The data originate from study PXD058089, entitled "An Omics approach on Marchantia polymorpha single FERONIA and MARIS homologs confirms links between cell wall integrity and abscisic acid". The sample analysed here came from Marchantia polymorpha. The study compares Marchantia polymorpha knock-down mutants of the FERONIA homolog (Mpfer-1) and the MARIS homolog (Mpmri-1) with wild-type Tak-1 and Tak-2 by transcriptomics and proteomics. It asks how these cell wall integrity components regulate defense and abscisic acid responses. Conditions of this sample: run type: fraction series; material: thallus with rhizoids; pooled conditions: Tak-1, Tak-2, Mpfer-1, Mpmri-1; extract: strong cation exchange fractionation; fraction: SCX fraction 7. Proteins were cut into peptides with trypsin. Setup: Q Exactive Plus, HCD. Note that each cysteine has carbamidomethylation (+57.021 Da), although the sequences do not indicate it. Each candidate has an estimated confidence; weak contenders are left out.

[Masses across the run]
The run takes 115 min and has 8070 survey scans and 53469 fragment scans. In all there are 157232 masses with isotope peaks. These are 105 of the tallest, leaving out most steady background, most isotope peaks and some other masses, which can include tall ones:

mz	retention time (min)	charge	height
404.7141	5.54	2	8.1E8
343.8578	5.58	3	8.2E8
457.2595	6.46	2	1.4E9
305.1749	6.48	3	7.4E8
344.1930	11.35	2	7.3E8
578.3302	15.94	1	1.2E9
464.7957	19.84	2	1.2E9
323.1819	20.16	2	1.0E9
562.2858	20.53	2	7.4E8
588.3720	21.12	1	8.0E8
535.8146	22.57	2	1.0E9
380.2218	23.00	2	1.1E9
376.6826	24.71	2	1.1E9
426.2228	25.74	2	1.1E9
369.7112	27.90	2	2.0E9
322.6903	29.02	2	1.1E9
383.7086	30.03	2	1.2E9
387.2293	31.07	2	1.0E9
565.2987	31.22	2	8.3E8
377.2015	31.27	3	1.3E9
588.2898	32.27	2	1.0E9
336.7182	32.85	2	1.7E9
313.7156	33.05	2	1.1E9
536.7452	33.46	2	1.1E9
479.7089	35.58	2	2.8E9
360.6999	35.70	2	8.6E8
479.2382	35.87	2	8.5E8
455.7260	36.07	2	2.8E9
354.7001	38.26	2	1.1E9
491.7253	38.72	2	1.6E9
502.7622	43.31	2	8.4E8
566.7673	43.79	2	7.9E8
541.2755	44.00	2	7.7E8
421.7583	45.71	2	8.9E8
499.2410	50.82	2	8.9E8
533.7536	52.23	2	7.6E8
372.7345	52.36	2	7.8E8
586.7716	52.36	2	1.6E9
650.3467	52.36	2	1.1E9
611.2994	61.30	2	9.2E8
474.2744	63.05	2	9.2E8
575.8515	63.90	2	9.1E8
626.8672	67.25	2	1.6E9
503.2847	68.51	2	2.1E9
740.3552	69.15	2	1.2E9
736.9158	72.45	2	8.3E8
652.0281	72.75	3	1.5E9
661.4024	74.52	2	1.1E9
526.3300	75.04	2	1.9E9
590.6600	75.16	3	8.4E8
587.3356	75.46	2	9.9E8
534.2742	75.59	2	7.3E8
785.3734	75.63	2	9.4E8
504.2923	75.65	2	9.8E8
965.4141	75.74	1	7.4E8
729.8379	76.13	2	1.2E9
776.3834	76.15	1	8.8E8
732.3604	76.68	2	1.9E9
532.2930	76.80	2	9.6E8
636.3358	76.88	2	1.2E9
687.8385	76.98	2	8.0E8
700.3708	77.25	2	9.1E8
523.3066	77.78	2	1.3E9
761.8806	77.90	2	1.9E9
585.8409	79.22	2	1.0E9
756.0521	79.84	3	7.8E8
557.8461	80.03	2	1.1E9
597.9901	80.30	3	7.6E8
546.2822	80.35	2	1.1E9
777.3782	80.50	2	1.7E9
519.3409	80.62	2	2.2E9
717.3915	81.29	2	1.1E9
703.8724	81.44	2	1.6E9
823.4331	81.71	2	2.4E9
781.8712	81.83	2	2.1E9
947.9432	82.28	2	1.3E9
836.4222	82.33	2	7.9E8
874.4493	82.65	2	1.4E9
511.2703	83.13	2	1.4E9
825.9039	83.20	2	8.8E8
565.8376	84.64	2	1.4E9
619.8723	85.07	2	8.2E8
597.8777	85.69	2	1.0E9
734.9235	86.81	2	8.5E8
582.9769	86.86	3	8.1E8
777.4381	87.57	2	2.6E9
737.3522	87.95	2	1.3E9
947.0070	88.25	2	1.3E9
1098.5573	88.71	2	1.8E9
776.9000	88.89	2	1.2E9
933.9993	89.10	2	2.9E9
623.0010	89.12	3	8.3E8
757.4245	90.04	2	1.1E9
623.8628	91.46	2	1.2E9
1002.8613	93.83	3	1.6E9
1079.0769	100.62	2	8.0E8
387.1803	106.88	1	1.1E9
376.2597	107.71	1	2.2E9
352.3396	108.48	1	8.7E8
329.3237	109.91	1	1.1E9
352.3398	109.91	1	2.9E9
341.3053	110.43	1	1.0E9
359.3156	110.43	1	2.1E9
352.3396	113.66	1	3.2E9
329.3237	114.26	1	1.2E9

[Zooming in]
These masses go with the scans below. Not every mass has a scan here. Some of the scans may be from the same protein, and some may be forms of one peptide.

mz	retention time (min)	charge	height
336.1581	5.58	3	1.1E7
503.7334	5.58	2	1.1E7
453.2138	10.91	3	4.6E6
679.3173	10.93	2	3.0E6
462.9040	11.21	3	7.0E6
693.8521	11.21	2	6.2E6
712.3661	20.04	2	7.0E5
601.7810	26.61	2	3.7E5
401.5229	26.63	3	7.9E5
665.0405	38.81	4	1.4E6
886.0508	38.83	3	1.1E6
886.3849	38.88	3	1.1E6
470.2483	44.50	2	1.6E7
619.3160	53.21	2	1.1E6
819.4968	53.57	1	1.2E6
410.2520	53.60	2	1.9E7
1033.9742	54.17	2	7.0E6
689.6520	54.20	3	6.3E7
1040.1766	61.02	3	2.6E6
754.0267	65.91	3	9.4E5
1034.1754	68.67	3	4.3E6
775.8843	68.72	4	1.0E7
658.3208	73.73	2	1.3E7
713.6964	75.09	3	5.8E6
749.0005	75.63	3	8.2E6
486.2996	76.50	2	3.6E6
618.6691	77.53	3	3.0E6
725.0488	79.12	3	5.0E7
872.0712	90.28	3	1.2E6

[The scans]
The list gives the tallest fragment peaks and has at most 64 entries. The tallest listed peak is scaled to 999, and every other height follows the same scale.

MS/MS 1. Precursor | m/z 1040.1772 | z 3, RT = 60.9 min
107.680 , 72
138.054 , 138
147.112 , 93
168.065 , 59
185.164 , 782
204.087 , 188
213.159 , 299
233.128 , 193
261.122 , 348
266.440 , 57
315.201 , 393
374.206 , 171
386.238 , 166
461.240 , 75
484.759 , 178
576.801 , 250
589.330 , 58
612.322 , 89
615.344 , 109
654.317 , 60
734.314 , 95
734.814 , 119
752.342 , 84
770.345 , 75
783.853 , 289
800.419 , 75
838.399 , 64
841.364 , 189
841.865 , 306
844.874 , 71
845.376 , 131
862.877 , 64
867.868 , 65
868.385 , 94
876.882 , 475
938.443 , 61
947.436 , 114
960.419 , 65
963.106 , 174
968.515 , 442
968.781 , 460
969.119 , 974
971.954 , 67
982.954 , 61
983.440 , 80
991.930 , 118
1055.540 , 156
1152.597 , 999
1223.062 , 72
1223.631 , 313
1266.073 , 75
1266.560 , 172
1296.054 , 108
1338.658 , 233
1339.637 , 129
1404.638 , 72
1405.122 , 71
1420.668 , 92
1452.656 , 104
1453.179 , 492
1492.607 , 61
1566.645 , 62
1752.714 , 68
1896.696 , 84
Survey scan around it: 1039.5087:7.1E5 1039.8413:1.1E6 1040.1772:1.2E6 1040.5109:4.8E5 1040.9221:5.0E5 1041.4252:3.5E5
Marked peaks: 147.11 is y1, 185.16 is a2, 213.16 is b2, 233.13 is internal PY-CO, 261.12 is internal PY, 315.20 is y3, 374.21 is internal PYL, 386.24 is y4, 461.24 is internal PYLS, 484.76 is y10²⁺, 576.80 is y12²⁺, 589.33 is internal PYLSK, 612.32 is y13²⁺, 615.34 is y6, 800.42 is y8, 938.44 is b16-H2O²⁺, 947.44 is b16²⁺, 968.52 is y10, 968.78 is y27³⁺, 969.12 is y27³⁺ 13C, 971.95 is y19²⁺, 982.95 is b17²⁺, 1055.54 is y11, 1152.60 is y12, 1223.63 is y13, 1266.07 is y24²⁺, 1338.66 is y14
Suggested sequence: LVPYLSKEEDKDM(+15.99)DVDAPSPAGQTQAPAK as its M+2 isotope
How sure: highly likely
Protein: PCI domain-containing protein (AXG93_4170s1120, A0A176VMY3)

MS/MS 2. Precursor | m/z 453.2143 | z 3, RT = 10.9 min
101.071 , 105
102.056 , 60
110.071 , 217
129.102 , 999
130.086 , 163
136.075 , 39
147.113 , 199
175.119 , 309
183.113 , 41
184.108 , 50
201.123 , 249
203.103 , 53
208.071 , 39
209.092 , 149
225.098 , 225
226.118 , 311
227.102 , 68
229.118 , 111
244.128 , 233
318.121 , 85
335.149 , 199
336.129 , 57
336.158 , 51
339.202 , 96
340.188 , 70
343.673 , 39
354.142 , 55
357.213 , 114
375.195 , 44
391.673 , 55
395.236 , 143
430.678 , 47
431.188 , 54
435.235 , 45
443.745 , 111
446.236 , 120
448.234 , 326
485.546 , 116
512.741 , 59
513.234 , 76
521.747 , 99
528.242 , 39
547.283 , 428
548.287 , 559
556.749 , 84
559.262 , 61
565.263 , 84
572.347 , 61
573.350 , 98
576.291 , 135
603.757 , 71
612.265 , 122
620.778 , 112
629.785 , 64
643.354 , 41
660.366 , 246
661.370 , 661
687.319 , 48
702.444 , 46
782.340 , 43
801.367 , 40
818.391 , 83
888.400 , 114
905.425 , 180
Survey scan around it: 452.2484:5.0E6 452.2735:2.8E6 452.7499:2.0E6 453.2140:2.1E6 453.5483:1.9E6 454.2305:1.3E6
Marked peaks: 101.07 is Q immonium, 102.06 is E immonium, 110.07 is H immonium, 175.12 is y1, 201.12 is a2, 229.12 is b2, 318.12 is y2-NH3, 335.15 is y2, 336.13 is internal ESH-H2O, 354.14 is internal ESH, 391.67 is b7²⁺, 448.23 is y3, 512.74 is y8-H2O²⁺, 513.23 is y8-NH3²⁺, 521.75 is y8²⁺, 556.75 is y9-NH3²⁺, 559.26 is y4-NH3, 565.26 is y9²⁺, 576.29 is y4, 620.78 is y10-H2O²⁺, 629.79 is y10²⁺, 687.32 is y5-NH3, 782.34 is b7, 801.37 is y6-NH3, 818.39 is y6, 888.40 is y7-NH3, 905.43 is y7
Suggested sequence: VESHSNQQLCR
How sure: almost certain
Protein: PCI domain-containing protein (AXG93_4170s1120, A0A176VMY3)

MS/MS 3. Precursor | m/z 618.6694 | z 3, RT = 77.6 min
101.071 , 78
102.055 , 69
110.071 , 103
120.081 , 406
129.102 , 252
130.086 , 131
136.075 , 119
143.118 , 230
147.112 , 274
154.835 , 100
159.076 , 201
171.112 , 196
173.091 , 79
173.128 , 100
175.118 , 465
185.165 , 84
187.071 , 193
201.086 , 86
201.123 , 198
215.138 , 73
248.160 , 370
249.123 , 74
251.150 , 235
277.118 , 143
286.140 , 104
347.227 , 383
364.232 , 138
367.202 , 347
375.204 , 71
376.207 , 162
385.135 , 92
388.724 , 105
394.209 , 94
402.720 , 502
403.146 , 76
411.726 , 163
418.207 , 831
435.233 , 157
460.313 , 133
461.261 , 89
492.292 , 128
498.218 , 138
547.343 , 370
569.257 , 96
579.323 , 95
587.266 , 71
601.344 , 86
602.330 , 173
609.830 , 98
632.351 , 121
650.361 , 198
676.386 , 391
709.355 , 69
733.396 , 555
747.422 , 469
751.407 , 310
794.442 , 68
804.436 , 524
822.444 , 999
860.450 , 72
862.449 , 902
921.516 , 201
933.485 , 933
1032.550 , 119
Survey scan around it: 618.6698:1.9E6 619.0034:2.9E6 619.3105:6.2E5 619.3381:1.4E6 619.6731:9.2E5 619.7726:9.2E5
Marked peaks: 101.07 is Q immonium, 102.06 is E immonium, 110.07 is H immonium, 129.10 is y1-H2O, 130.09 is y1-NH3, 143.12 is internal AV-CO, 147.11 is y1, 159.08 is internal SA, 171.11 is internal AV, 173.09 is internal AT, 173.13 is internal SI-CO, 187.07 is internal AD, 201.09 is internal AE, 201.12 is internal SI, 248.16 is y2, 251.15 is b2, 286.14 is internal VAD, 347.23 is y3, 364.23 is b3, 367.20 is b7-H2O²⁺, 376.21 is b7²⁺, 402.72 is b8-H2O²⁺, 403.15 is internal DAES, 411.73 is b8²⁺, 460.31 is y4, 461.26 is b9²⁺, 492.29 is b4, 547.34 is y5, 579.32 is b5, 632.35 is b6-H2O, 650.36 is b6, 676.39 is y6, 733.40 is b7-H2O, 747.42 is y7, 751.41 is b7, 804.44 is b8-H2O, 822.44 is b8, 862.45 is y8, 921.52 is b9, 933.49 is y9, 1032.55 is y10
Suggested sequence: LHLQSATAVADAESIVTK
How sure: almost certain
Protein: PCI domain-containing protein (AXG93_4170s1120, A0A176VMY3)

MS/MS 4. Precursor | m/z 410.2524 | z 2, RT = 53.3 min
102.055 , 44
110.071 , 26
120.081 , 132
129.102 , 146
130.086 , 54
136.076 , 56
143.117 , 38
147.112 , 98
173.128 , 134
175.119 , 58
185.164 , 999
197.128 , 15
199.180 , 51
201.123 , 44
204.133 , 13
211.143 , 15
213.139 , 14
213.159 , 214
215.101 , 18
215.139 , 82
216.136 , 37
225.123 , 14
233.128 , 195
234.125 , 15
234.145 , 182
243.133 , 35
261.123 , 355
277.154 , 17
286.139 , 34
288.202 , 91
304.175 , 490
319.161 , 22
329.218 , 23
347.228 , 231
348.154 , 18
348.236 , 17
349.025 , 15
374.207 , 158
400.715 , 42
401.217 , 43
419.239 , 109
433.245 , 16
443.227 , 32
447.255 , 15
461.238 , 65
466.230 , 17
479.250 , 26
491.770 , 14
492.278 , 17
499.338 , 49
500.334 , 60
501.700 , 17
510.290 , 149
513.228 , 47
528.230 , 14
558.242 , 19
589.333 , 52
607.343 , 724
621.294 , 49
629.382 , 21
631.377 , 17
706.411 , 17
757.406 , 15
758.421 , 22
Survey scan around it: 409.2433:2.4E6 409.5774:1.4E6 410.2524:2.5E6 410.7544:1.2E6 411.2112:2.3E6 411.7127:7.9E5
Marked peaks: 129.10 is y1-H2O, 130.09 is y1-NH3, 136.08 is Y immonium, 147.11 is y1, 173.13 is internal LS-CO, 185.16 is a2, 197.13 is internal VP, 201.12 is internal LS, 213.16 is b2, 216.14 is y2-H2O, 233.13 is internal PY-CO, 234.15 is y2, 261.12 is internal PY, 277.15 is internal YL, 304.18 is y5²⁺, 329.22 is y3-H2O, 347.23 is y3, 374.21 is internal PYL, 461.24 is internal PYLS, 492.28 is y4-H2O, 510.29 is y4, 589.33 is y5-H2O, 607.34 is y5, 706.41 is y6
Suggested sequence: LVPYLSK
How sure: almost certain
Protein: PCI domain-containing protein (AXG93_4170s1120, A0A176VMY3)

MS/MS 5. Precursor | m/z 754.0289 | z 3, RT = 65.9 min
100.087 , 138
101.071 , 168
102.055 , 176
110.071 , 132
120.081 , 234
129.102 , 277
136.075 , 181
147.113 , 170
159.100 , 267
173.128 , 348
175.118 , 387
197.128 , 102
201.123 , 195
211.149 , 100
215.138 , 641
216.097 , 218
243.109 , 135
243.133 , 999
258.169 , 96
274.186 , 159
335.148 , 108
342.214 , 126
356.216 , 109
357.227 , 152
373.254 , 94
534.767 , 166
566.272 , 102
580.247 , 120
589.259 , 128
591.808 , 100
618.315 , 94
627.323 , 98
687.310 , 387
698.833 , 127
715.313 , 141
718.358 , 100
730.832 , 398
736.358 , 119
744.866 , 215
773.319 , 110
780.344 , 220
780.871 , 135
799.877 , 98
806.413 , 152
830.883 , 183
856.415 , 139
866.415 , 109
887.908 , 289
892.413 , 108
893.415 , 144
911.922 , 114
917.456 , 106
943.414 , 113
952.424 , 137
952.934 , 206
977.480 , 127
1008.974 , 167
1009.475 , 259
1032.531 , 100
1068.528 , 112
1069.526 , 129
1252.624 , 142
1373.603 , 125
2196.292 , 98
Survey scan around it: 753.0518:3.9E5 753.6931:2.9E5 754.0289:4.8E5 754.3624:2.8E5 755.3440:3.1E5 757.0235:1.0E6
Marked peaks: nothing assigned
Suggested sequence: none found

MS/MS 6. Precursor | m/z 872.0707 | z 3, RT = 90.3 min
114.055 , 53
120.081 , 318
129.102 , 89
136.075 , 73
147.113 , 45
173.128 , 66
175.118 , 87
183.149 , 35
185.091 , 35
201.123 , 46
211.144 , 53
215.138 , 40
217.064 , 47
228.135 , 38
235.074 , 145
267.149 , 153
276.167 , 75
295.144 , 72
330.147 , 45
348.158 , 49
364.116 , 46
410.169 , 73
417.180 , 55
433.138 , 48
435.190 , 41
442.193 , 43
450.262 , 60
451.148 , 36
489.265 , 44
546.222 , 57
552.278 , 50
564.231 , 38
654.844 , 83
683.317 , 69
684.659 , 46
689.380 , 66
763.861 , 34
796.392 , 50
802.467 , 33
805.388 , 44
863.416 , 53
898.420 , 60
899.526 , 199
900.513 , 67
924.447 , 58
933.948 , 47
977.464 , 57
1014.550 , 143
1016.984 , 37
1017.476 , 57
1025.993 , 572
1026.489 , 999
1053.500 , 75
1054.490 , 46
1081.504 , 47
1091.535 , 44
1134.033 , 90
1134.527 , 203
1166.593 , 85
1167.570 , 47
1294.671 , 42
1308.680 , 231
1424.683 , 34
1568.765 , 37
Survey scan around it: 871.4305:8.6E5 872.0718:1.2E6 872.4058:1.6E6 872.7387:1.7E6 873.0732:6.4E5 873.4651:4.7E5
Marked peaks: 120.08 is F immonium, 173.13 is a2, 175.12 is y1, 201.12 is b2, 276.17 is y2, 330.15 is b3-H2O, 348.16 is b3, 364.12 is internal M(+15.99)SE, 417.18 is b4-H2O, 435.19 is b4, 442.19 is internal PSAAD, 451.15 is internal SM(+15.99)SE, 546.22 is b5-H2O, 552.28 is y4, 564.23 is b5, 683.32 is y5, 796.39 is y6, 805.39 is y13²⁺, 898.42 is y15²⁺, 924.45 is y7, 933.95 is y16²⁺, 977.46 is y17²⁺, 1016.98 is y18-H2O²⁺, 1017.48 is y18-NH3²⁺, 1025.99 is y18²⁺, 1026.49 is y18²⁺ 13C, 1053.50 is y8, 1081.50 is y19-H2O²⁺, 1134.03 is y20²⁺, 1134.53 is y20²⁺ 13C, 1166.59 is y9, 1294.67 is y10
Suggested sequence: LSM(+15.99)SEPSAADDAEKLEQLMFETR
How sure: almost certain
Protein: Peroxin-3 (AXG93_2035s1250, A0A176VQS6)

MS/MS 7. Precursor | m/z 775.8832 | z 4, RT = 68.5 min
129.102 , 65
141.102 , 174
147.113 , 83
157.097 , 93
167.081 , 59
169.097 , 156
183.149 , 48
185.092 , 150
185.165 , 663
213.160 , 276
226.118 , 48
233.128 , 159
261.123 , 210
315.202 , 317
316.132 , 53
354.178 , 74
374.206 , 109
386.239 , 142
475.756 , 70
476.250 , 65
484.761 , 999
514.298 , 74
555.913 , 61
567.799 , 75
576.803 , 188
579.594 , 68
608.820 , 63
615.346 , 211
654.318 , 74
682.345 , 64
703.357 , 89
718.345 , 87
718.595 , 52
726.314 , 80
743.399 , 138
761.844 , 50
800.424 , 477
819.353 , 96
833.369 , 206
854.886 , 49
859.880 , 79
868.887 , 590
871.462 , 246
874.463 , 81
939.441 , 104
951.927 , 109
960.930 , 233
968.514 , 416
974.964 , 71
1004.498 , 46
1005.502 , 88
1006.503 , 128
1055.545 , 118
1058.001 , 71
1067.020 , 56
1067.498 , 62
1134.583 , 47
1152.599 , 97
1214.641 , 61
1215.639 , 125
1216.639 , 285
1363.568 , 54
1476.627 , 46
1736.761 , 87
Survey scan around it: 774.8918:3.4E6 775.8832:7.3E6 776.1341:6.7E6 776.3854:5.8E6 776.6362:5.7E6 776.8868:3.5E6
Marked peaks: 129.10 is y1-H2O, 141.10 is internal AP-CO, 147.11 is y1, 157.10 is internal PS-CO, 167.08 is internal PS-H2O, 169.10 is internal AP, 185.09 is internal PS, 185.17 is a2, 213.16 is b2, 226.12 is internal PAG, 233.13 is internal PY-CO, 261.12 is internal PY, 315.20 is y3, 354.18 is internal PAGQ, 374.21 is internal PYL, 386.24 is y4, 475.76 is y10-H2O²⁺, 476.25 is y10-NH3²⁺, 484.76 is y10²⁺, 514.30 is y5, 567.80 is y12-H2O²⁺, 576.80 is y12²⁺, 615.35 is y6, 743.40 is y7, 800.42 is y8, 871.46 is y9, 939.44 is b16²⁺, 968.51 is y10, 974.96 is b17²⁺, 1055.55 is y11, 1058.00 is b19-H2O²⁺, 1134.58 is y12-H2O, 1152.60 is y12
Suggested sequence: LVPYLSKEEDKDMDVDAPSPAGQTQAPAK
How sure: highly likely
Protein: PCI domain-containing protein (AXG93_4170s1120, A0A176VMY3)

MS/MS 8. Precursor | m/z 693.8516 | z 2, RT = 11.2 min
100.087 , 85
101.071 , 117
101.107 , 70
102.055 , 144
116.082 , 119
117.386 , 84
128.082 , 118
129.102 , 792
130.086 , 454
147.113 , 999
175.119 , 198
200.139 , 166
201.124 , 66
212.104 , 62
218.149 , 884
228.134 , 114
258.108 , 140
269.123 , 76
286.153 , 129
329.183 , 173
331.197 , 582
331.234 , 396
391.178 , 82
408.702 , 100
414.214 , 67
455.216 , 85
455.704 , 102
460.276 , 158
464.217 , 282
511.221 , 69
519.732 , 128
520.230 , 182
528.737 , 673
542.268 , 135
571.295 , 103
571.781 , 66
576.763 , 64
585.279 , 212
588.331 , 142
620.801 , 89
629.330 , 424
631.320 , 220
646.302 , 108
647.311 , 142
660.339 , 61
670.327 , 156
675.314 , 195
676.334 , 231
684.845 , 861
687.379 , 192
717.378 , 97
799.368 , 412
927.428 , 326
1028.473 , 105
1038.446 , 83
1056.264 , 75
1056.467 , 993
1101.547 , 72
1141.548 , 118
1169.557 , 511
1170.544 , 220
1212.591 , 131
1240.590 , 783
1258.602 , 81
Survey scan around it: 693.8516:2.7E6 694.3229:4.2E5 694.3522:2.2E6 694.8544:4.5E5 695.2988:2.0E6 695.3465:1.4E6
Marked peaks: 101.07 is Q immonium, 101.11 is K immonium, 102.06 is a1, 129.10 is y1-H2O, 130.09 is y1-NH3, 147.11 is y1, 200.14 is y2-H2O, 201.12 is y2-NH3, 218.15 is y2, 258.11 is internal QE, 269.12 is b2-NH3, 286.15 is b2, 331.23 is y3, 391.18 is b6-H2O²⁺, 414.21 is b3, 455.22 is b7-H2O²⁺, 455.70 is b7-NH3²⁺, 460.28 is y4, 464.22 is b7²⁺, 519.73 is b8-H2O²⁺, 520.23 is b8-NH3²⁺, 528.74 is b8²⁺, 542.27 is b4, 576.76 is b9-NH3²⁺, 585.28 is b9²⁺, 588.33 is y5, 620.80 is b10²⁺, 629.33 is y10²⁺, 670.33 is b5, 684.85 is prec-H2O²⁺, 717.38 is y6, 799.37 is b6, 927.43 is b7, 1028.47 is a8, 1056.47 is b8, 1101.55 is y9, 1169.56 is b9, 1212.59 is a10, 1240.59 is b10
Suggested sequence: ERQQQEQELAK
How sure: almost certain
Protein: PCI domain-containing protein (AXG93_4170s1120, A0A176VMY3)

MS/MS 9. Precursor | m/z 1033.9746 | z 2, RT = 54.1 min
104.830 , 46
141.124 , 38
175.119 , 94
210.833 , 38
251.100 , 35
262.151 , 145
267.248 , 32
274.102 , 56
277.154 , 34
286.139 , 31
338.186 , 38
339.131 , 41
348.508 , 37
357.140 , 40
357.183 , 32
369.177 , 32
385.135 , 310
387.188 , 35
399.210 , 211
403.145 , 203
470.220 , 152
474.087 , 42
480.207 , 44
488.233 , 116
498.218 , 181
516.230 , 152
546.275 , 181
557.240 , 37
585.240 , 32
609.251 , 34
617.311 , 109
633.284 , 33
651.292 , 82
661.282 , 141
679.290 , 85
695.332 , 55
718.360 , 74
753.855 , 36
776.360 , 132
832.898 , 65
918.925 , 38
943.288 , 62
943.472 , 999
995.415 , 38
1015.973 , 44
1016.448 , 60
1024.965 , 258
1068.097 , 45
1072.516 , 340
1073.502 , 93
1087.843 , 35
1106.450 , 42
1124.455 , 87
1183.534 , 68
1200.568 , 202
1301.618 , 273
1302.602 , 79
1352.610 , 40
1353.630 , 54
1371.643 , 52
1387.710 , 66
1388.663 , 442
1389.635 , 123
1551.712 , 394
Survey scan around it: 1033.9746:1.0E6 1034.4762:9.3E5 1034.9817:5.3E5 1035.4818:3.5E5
Marked peaks: 175.12 is y1, 251.10 is internal YS, 262.15 is y2, 274.10 is internal TGD, 277.15 is internal IY, 286.14 is internal GDI, 385.14 is b4-H2O, 387.19 is internal TGDI, 399.21 is y3, 403.15 is b4, 480.21 is internal YSTQ, 488.23 is a5, 498.22 is b5-H2O, 516.23 is b5, 546.28 is y4, 617.31 is y5, 651.29 is a6, 661.28 is b6-H2O, 679.29 is b6, 718.36 is y6, 776.36 is y13²⁺, 832.90 is y14²⁺, 918.93 is y16²⁺, 943.47 is y8, 995.42 is b9, 1024.97 is prec-H2O²⁺, 1072.52 is y9, 1106.45 is b10-H2O, 1124.46 is b10, 1183.53 is y10-NH3, 1200.57 is y10, 1301.62 is y11, 1371.64 is y12-NH3, 1388.66 is y12, 1551.71 is y13
Suggested sequence: ETGDIYSTQEPQTAFHSR
How sure: almost certain
Protein: PCI domain-containing protein (AXG93_4170s1120, A0A176VMY3)

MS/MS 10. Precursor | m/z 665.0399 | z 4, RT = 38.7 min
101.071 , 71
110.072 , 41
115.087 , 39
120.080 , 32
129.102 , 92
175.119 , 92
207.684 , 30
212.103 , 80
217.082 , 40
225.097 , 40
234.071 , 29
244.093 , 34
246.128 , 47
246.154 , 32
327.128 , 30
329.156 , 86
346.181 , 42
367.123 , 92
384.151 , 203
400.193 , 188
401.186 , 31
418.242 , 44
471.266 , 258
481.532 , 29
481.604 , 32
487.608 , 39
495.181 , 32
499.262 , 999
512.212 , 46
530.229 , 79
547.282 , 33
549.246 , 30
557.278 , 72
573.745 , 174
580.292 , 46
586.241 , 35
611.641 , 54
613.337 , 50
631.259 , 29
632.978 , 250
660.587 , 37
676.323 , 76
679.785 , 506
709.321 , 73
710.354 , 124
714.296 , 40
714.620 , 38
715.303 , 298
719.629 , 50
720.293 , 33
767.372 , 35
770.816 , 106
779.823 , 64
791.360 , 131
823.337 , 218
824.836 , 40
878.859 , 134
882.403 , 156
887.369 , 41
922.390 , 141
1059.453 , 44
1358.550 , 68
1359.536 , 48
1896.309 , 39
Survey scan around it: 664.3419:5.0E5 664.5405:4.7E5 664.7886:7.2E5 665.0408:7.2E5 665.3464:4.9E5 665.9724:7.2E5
Marked peaks: 101.07 is Q immonium, 110.07 is H immonium, 175.12 is y1, 212.10 is internal PN, 217.08 is internal SE, 225.10 is internal SH, 244.09 is internal DQ, 246.15 is y2, 329.16 is b3, 384.15 is internal PNGD, 400.19 is b4, 418.24 is y4, 471.27 is a5, 499.26 is b5, 512.21 is internal PNGDQ, 530.23 is y9²⁺, 547.28 is y5, 549.25 is b11²⁺, 573.75 is y10²⁺, 631.26 is y11²⁺, 676.32 is y6, 679.79 is y12²⁺, 710.35 is b7, 715.30 is y13²⁺, 719.63 is y20³⁺, 767.37 is b8, 770.82 is y14-H2O²⁺, 779.82 is y14²⁺, 791.36 is y7, 823.34 is y15²⁺, 878.86 is y16-NH3²⁺, 882.40 is b9, 887.37 is y16²⁺, 922.39 is y8, 1059.45 is y9, 1358.55 is y12
Suggested sequence: RGDAVPNGDQSEAPDSHMDEEATAR as its M+2 isotope
How sure: almost certain
Protein: Importin subunit alpha (AXG93_3902s1070, A0A176WBE4)

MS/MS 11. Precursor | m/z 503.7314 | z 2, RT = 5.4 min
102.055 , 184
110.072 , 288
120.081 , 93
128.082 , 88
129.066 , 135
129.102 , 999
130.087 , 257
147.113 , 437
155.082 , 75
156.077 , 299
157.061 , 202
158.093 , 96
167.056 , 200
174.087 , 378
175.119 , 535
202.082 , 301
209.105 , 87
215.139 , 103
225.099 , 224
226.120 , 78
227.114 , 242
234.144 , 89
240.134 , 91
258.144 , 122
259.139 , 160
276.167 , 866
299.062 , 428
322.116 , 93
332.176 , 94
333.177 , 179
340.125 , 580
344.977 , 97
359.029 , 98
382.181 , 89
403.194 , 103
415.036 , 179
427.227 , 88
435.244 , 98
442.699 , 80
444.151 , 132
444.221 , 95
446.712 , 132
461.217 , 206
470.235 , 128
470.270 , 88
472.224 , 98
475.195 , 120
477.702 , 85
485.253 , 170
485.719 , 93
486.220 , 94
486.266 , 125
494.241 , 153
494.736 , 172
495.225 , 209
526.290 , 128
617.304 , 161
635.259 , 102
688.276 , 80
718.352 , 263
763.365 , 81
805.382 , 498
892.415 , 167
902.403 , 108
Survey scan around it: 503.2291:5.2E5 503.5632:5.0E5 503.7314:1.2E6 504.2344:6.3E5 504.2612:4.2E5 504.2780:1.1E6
Marked peaks: 110.07 is H immonium, 120.08 is F immonium, 129.10 is y1-H2O, 130.09 is y1-NH3, 147.11 is y1, 174.09 is a2, 202.08 is b2, 333.18 is y3, 403.19 is y7²⁺, 446.71 is y8²⁺, 470.24 is y4, 617.30 is y5, 718.35 is y6, 805.38 is y7, 892.42 is y8
Suggested sequence: NSSTFHADK
How sure: almost certain
Protein: PCI domain-containing protein (AXG93_4170s1120, A0A176VMY3)

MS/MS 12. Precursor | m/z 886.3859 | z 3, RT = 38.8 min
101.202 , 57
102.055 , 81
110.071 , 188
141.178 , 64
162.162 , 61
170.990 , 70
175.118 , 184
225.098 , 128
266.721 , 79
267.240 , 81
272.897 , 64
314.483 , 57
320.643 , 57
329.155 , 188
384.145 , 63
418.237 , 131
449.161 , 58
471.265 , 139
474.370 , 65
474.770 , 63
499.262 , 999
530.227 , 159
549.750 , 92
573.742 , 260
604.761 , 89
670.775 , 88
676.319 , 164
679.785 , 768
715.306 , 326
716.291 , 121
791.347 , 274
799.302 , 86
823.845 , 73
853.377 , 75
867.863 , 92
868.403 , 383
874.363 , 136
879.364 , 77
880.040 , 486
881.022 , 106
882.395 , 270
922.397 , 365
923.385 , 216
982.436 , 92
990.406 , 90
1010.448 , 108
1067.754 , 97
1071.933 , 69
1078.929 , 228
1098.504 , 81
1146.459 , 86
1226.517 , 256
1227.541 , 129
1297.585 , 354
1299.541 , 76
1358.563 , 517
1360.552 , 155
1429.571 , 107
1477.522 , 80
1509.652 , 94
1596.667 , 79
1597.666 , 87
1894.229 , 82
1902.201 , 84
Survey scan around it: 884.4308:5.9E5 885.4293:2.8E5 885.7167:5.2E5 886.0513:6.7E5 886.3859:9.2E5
Marked peaks: 102.06 is E immonium, 110.07 is H immonium, 175.12 is y1, 225.10 is internal SH, 329.16 is b3, 418.24 is y4, 471.27 is a5, 499.26 is b5, 530.23 is y9²⁺, 573.74 is y10²⁺, 604.76 is b12-H2O²⁺, 670.78 is y12-H2O²⁺, 676.32 is y6, 679.79 is y12²⁺, 715.31 is y13²⁺, 791.35 is y7, 880.04 is prec-NH3³⁺, 882.40 is b9, 922.40 is y8, 990.41 is b19²⁺, 1010.45 is b10, 1078.93 is y20²⁺, 1146.46 is b22-NH3²⁺, 1226.52 is b12, 1297.59 is b13, 1358.56 is y12, 1429.57 is y13, 1509.65 is b15, 1596.67 is b16, 1597.67 is b16 13C
Suggested sequence: RGDAVPNGDQSEAPDSHMDEEATAR as its M+2 isotope
How sure: almost certain
Protein: Importin subunit alpha (AXG93_3902s1070, A0A176WBE4)

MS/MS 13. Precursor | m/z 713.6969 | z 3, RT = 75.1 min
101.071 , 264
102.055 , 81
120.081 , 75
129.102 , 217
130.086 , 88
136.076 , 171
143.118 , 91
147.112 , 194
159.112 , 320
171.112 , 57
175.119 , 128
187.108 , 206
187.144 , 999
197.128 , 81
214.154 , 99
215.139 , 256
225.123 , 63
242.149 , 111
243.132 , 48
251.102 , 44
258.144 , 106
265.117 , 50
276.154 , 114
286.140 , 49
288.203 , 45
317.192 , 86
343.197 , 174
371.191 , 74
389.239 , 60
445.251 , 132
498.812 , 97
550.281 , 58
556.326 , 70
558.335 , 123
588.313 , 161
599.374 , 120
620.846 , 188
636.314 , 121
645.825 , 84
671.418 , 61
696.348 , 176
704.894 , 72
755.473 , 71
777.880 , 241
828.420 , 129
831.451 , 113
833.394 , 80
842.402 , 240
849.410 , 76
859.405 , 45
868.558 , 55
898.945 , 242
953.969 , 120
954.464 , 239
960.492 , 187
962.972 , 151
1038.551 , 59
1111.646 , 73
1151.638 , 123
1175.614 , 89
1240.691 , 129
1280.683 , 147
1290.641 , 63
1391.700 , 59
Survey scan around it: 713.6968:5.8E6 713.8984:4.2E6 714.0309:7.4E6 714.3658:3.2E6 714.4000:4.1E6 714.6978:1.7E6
Marked peaks: 101.07 is Q immonium, 102.06 is E immonium, 136.08 is Y immonium, 175.12 is y1, 187.14 is a2, 197.13 is b2-H2O, 214.15 is internal IQ-CO, 215.14 is b2, 225.12 is internal LE-H2O, 242.15 is internal IQ, 243.13 is internal LE, 258.14 is internal KE, 265.12 is internal YT, 317.19 is y3, 343.20 is b3, 371.19 is internal QLE, 445.25 is y4, 558.34 is y5, 588.31 is y10²⁺, 645.83 is y11²⁺, 671.42 is y6, 696.35 is y12²⁺, 777.88 is y13²⁺, 831.45 is y7, 833.39 is y14-H2O²⁺, 842.40 is y14²⁺, 898.95 is y15²⁺, 953.97 is y16-H2O²⁺, 954.46 is y16-NH3²⁺, 960.49 is y8, 962.97 is y16²⁺, 1175.61 is y10, 1290.64 is y11, 1391.70 is y12
Suggested sequence: TIQLEYTDSKECLLQAAR
How sure: almost certain
Protein: PCI domain-containing protein (AXG93_4170s1120, A0A176VMY3)

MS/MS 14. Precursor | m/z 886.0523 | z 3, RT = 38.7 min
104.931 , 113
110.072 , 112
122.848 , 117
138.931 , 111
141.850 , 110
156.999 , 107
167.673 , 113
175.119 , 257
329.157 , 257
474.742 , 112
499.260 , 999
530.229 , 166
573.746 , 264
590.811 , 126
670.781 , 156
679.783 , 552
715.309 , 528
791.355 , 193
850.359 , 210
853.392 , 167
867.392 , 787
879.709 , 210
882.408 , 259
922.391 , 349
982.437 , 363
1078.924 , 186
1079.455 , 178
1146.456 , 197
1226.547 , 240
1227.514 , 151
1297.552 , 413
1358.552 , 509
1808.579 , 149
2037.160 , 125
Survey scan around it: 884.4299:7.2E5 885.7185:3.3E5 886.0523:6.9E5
Marked peaks: 110.07 is H immonium, 175.12 is y1, 329.16 is b3, 499.26 is b5, 530.23 is y9²⁺, 573.75 is y10²⁺, 670.78 is y12-H2O²⁺, 679.78 is y12²⁺, 715.31 is y13²⁺, 791.36 is y7, 867.39 is b17²⁺, 879.71 is prec-H2O³⁺, 882.41 is b9, 922.39 is y8, 1078.92 is y20²⁺, 1146.46 is b22-NH3²⁺, 1226.55 is b12, 1297.55 is b13, 1358.55 is y12
Suggested sequence: RGDAVPNGDQSEAPDSHMDEEATAR as its M+1 isotope
How sure: highly likely
Protein: Importin subunit alpha (AXG93_3902s1070, A0A176WBE4)

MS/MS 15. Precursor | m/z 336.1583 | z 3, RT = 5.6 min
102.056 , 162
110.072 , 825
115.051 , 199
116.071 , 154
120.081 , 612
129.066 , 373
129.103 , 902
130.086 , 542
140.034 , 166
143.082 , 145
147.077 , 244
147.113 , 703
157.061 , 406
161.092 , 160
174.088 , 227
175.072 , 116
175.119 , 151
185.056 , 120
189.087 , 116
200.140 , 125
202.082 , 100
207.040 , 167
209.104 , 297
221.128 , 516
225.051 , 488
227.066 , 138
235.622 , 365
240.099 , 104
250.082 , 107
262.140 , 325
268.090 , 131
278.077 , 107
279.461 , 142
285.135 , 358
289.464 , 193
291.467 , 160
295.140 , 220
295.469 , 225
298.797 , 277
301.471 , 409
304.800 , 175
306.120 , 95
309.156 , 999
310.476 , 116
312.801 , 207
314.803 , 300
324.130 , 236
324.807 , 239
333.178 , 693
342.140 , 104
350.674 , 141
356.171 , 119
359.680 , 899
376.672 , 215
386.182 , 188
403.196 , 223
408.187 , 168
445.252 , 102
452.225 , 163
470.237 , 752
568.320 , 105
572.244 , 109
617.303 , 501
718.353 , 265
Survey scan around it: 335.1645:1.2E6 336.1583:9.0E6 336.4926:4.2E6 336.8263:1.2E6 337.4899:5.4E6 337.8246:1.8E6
The same neutral mass as scan 11, at another charge and at about the same time. Recurring here: scan 11's b2, y1, y3, y4, y5, y6 and y7²⁺.
Marked peaks: 110.07 is H immonium, 120.08 is F immonium, 129.10 is y1-H2O, 130.09 is y1-NH3, 147.08 is internal SS-CO, 147.11 is y1, 157.06 is internal SS-H2O, 161.09 is internal ST-CO, 174.09 is a2, 175.07 is internal SS, 185.06 is b2-NH3, 189.09 is internal ST, 202.08 is b2, 209.10 is internal HA, 235.62 is y4²⁺, 262.14 is y2, 285.14 is internal FH, 309.16 is y5²⁺, 324.13 is internal HAD, 333.18 is y3, 350.67 is y6-H2O²⁺, 356.17 is internal FHA, 359.68 is y6²⁺, 386.18 is internal TFH, 403.20 is y7²⁺, 452.23 is y4-H2O, 470.24 is y4, 617.30 is y5, 718.35 is y6
Suggested sequence: NSSTFHADK
How sure: almost certain
Protein: PCI domain-containing protein (AXG93_4170s1120, A0A176VMY3)

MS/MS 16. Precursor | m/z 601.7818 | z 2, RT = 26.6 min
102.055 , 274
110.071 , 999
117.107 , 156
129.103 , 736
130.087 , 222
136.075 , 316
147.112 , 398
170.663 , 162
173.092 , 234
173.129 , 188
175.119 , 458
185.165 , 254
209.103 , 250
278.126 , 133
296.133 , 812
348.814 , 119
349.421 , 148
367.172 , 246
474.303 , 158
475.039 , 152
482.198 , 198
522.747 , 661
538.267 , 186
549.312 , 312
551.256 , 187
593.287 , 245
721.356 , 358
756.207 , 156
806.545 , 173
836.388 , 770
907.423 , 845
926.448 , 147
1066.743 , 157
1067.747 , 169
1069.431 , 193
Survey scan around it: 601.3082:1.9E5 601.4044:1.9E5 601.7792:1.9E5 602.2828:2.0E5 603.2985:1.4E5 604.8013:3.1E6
Marked peaks: 110.07 is H immonium, 175.12 is y1, 209.10 is internal HA, 278.13 is b3-H2O, 296.13 is b3, 367.17 is b4, 482.20 is b5, 522.75 is y10²⁺, 549.31 is y5, 551.26 is y11²⁺, 721.36 is y7, 836.39 is y8, 907.42 is y9
Suggested sequence: TGHAN(+0.98)GDVGAFR
How sure: almost certain
Protein: IAA-alanine resistance protein 1 (Mp_1g09970, A0AAF6ANG9)

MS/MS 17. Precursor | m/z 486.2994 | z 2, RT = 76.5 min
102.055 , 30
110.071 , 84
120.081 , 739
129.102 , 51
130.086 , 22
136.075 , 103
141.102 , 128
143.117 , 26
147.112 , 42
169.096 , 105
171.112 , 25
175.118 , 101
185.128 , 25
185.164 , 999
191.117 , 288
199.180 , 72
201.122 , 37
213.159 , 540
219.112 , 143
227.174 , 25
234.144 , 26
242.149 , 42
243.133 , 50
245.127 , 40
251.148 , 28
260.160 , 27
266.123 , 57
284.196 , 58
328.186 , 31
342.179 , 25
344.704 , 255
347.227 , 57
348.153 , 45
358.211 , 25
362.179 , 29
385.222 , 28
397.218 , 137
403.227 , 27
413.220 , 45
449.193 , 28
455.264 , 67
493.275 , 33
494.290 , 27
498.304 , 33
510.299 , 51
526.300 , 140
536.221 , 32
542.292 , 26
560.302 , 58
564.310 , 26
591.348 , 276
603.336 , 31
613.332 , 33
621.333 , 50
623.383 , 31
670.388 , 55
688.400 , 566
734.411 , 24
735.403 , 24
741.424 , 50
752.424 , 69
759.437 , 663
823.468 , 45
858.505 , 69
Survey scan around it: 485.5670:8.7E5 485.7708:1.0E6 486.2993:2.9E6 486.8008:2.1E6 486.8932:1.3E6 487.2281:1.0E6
Marked peaks: 120.08 is F immonium, 129.10 is y1-H2O, 130.09 is y1-NH3, 141.10 is internal AP-CO, 143.12 is internal VA-CO, 147.11 is y1, 169.10 is internal AP, 171.11 is internal VA, 185.16 is a2, 201.12 is internal LS, 213.16 is b2, 234.14 is y2, 245.13 is internal PF, 284.20 is b3, 342.18 is internal PPF, 344.70 is y6²⁺, 347.23 is y3, 358.21 is internal PFL, 455.26 is internal PPFL, 494.29 is y4, 542.29 is internal PPFLS, 591.35 is y5, 670.39 is y6-H2O, 688.40 is y6, 741.42 is y7-H2O, 759.44 is y7, 858.51 is y8
Suggested sequence: LVAPPFLSK
How sure: almost certain
Protein: Uncharacterized protein (AXG93_4456s1030, A0A176VSC7)

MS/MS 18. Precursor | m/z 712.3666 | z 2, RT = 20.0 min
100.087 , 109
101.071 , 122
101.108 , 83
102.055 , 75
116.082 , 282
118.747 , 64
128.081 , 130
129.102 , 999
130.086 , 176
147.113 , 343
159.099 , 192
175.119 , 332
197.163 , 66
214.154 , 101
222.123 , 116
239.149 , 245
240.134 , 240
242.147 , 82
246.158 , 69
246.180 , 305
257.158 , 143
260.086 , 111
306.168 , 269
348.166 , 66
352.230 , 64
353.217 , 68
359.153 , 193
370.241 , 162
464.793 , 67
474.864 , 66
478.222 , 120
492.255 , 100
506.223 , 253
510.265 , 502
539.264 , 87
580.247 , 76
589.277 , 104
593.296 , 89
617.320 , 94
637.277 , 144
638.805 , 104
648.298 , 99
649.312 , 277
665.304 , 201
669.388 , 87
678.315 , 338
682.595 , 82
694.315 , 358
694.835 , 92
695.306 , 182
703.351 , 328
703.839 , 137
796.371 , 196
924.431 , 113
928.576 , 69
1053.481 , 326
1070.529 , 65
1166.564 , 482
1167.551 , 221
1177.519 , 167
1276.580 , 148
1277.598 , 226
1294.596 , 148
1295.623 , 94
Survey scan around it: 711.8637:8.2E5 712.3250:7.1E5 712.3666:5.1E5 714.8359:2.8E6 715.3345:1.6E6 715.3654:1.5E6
Marked peaks: nothing assigned
Suggested sequence: not identified

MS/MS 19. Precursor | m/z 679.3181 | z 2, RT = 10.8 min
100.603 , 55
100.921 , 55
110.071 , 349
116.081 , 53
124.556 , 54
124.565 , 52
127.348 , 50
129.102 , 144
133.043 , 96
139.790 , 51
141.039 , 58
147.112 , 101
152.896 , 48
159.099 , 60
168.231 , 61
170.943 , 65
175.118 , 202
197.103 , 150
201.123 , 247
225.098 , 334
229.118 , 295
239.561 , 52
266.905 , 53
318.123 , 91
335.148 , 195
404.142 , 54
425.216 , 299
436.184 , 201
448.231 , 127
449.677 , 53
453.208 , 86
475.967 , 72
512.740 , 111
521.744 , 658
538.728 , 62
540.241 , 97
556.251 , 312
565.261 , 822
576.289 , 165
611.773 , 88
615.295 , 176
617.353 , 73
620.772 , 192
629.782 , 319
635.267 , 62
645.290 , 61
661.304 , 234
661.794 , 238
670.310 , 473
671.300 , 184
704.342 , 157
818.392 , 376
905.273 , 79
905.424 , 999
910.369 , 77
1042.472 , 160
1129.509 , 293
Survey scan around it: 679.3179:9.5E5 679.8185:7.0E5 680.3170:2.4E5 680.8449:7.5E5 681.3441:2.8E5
The same neutral mass as scan 2, at another charge and at about the same time. Recurring here: scan 2's y2, y3, y4, y6, y7, y8²⁺, y9²⁺ and y10²⁺.
Marked peaks: 110.07 is H immonium, 133.04 is C(cam) immonium, 175.12 is y1, 197.10 is internal SH-CO, 201.12 is a2, 225.10 is internal SH, 229.12 is b2, 318.12 is y2-NH3, 335.15 is y2, 425.22 is a4, 448.23 is y3, 453.21 is b4, 512.74 is y8-H2O²⁺, 521.74 is y8²⁺, 540.24 is b5, 556.25 is y9-H2O²⁺, 565.26 is y9²⁺, 576.29 is y4, 620.77 is y10-H2O²⁺, 629.78 is y10²⁺, 670.31 is prec-H2O²⁺, 704.34 is y5, 818.39 is y6, 905.42 is y7, 1042.47 is y8, 1129.51 is y9
Suggested sequence: VESHSNQQLCR
How sure: almost certain
Protein: PCI domain-containing protein (AXG93_4170s1120, A0A176VMY3)

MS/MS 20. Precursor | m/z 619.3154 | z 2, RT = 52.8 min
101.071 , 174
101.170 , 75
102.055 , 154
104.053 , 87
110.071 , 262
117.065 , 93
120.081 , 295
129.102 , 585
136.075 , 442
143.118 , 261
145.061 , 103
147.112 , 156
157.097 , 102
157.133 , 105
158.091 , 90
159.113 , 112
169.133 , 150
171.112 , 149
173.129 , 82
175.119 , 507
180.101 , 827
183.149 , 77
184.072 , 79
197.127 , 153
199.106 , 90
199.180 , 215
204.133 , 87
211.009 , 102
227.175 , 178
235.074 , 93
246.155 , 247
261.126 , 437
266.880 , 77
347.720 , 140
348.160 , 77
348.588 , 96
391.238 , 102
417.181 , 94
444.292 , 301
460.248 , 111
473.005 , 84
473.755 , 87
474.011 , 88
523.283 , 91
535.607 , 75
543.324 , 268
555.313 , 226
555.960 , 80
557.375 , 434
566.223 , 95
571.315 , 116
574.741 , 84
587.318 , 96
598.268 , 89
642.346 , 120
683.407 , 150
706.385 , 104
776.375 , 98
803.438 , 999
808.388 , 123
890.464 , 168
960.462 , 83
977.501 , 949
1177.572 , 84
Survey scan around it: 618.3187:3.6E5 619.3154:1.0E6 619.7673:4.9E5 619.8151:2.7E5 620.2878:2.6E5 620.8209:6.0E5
Marked peaks: 104.05 is M immonium, 136.08 is Y immonium, 158.09 is y1-NH3, 175.12 is y1, 197.13 is b2-CH4SO, 246.16 is y2, 261.13 is b2, 348.16 is b3, 417.18 is b4-H2O, 543.32 is y5, 587.32 is prec-CH4SO²⁺, 706.39 is y6, 803.44 is y7, 890.46 is y8, 977.50 is y9
Suggested sequence: LM(+15.99)SSPYPSLAR
How sure: almost certain
Protein: Importin subunit alpha (AXG93_3902s1070, A0A176WBE4)

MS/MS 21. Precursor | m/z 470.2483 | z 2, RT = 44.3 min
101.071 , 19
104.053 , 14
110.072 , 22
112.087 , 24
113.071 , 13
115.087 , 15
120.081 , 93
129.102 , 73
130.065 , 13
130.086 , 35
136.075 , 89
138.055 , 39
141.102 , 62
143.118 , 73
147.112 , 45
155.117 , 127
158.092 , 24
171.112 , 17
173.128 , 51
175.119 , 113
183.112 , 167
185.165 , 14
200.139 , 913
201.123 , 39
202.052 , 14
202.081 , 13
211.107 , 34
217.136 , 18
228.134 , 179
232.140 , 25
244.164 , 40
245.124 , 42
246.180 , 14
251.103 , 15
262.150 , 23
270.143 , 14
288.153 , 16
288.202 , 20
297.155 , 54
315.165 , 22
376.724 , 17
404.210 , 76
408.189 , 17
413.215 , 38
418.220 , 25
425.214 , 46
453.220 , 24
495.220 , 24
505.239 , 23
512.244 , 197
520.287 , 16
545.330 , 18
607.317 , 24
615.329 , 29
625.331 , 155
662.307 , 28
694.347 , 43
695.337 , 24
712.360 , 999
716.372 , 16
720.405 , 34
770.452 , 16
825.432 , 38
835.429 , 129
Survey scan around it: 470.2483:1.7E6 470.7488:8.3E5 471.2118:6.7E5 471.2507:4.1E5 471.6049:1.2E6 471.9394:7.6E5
Marked peaks: 112.09 is R-NH3 immonium, 136.08 is Y immonium, 158.09 is y1-NH3, 173.13 is internal IS-CO, 175.12 is y1, 183.11 is internal IS-H2O, 200.14 is a2, 201.12 is internal IS, 211.11 is b2-NH3, 228.13 is b2, 245.12 is y2-NH3, 251.10 is internal SY, 262.15 is y2, 270.14 is internal SIS-H2O, 288.15 is internal SIS, 297.16 is b3-H2O, 315.17 is b3, 408.19 is y3-NH3, 425.21 is y3, 495.22 is y4-NH3, 512.24 is y4, 607.32 is y5-H2O, 625.33 is y5, 694.35 is y6-H2O, 695.34 is y6-NH3, 712.36 is y6
Suggested sequence: NISISYSR
How sure: almost certain
Protein: PCI domain-containing protein (AXG93_4170s1120, A0A176VMY3)

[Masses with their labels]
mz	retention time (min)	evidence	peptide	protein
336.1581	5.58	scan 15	NSSTFHADK	PCI domain-containing protein (A0A176VMY3)
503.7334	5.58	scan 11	NSSTFHADK	PCI domain-containing protein (A0A176VMY3)
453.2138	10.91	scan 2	VESHSNQQLCR	PCI domain-containing protein (A0A176VMY3)
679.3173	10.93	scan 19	VESHSNQQLCR	PCI domain-containing protein (A0A176VMY3)
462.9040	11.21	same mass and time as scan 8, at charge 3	ERQQQEQELAK	PCI domain-containing protein (A0A176VMY3)
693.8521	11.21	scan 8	ERQQQEQELAK	PCI domain-containing protein (A0A176VMY3)
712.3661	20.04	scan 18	unknown	-
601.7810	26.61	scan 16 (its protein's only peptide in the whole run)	TGHAN(+0.98)GDVGAFR	IAA-alanine resistance protein 1 (A0AAF6ANG9) (rests on one peptide)
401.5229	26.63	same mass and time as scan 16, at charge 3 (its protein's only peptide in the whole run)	TGHAN(+0.98)GDVGAFR	IAA-alanine resistance protein 1 (A0AAF6ANG9) (rests on one peptide)
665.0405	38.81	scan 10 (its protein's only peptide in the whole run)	RGDAVPNGDQSEAPDSHMDEEATAR as its M+2 isotope	Importin subunit alpha (A0A176WBE4) (rests on one peptide)
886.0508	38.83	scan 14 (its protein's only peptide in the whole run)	RGDAVPNGDQSEAPDSHMDEEATAR as its M+1 isotope	Importin subunit alpha (A0A176WBE4) (rests on one peptide)
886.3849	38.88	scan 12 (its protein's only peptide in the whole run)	RGDAVPNGDQSEAPDSHMDEEATAR as its M+2 isotope	Importin subunit alpha (A0A176WBE4) (rests on one peptide)
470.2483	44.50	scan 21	NISISYSR	PCI domain-containing protein (A0A176VMY3)
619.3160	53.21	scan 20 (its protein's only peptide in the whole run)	LM(+15.99)SSPYPSLAR	Importin subunit alpha (A0A176WBE4) (rests on one peptide)
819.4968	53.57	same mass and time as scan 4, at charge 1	LVPYLSK	PCI domain-containing protein (A0A176VMY3)
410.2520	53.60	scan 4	LVPYLSK	PCI domain-containing protein (A0A176VMY3)
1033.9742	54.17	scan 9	ETGDIYSTQEPQTAFHSR	PCI domain-containing protein (A0A176VMY3)
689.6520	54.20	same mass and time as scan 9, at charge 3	ETGDIYSTQEPQTAFHSR	PCI domain-containing protein (A0A176VMY3)
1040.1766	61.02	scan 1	LVPYLSKEEDKDM(+15.99)DVDAPSPAGQTQAPAK as its M+2 isotope	PCI domain-containing protein (A0A176VMY3)
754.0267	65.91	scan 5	unknown	-
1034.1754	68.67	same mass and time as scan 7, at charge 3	LVPYLSKEEDKDMDVDAPSPAGQTQAPAK	PCI domain-containing protein (A0A176VMY3)
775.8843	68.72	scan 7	LVPYLSKEEDKDMDVDAPSPAGQTQAPAK	PCI domain-containing protein (A0A176VMY3)
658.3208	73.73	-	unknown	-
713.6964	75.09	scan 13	TIQLEYTDSKECLLQAAR	PCI domain-containing protein (A0A176VMY3)
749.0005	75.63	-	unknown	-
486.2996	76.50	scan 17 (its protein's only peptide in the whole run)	LVAPPFLSK	Uncharacterized protein (A0A176VSC7) (rests on one peptide)
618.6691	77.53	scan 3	LHLQSATAVADAESIVTK	PCI domain-containing protein (A0A176VMY3)
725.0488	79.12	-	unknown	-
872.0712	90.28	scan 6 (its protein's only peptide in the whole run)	LSM(+15.99)SEPSAADDAEKLEQLMFETR	Peroxin-3 (A0A176VQS6) (rests on one peptide)

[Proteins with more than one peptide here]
- Scans 1, 2, 3, 4, 7, 8, 9, 11, 13, 15, 19 and 21: 9 peptides of PCI domain-containing protein (AXG93_4170s1120, A0A176VMY3). These scans cover residues 502-530, 651-661, 671-688, 755-763, 782-789, 799-816, 838-855 and 889-899 of its 909 residues.
- Scans 10, 12, 14 and 20: 2 peptides of Importin subunit alpha (AXG93_3902s1070, A0A176WBE4). These scans cover residues 50-74 and 230-240 of its 560 residues.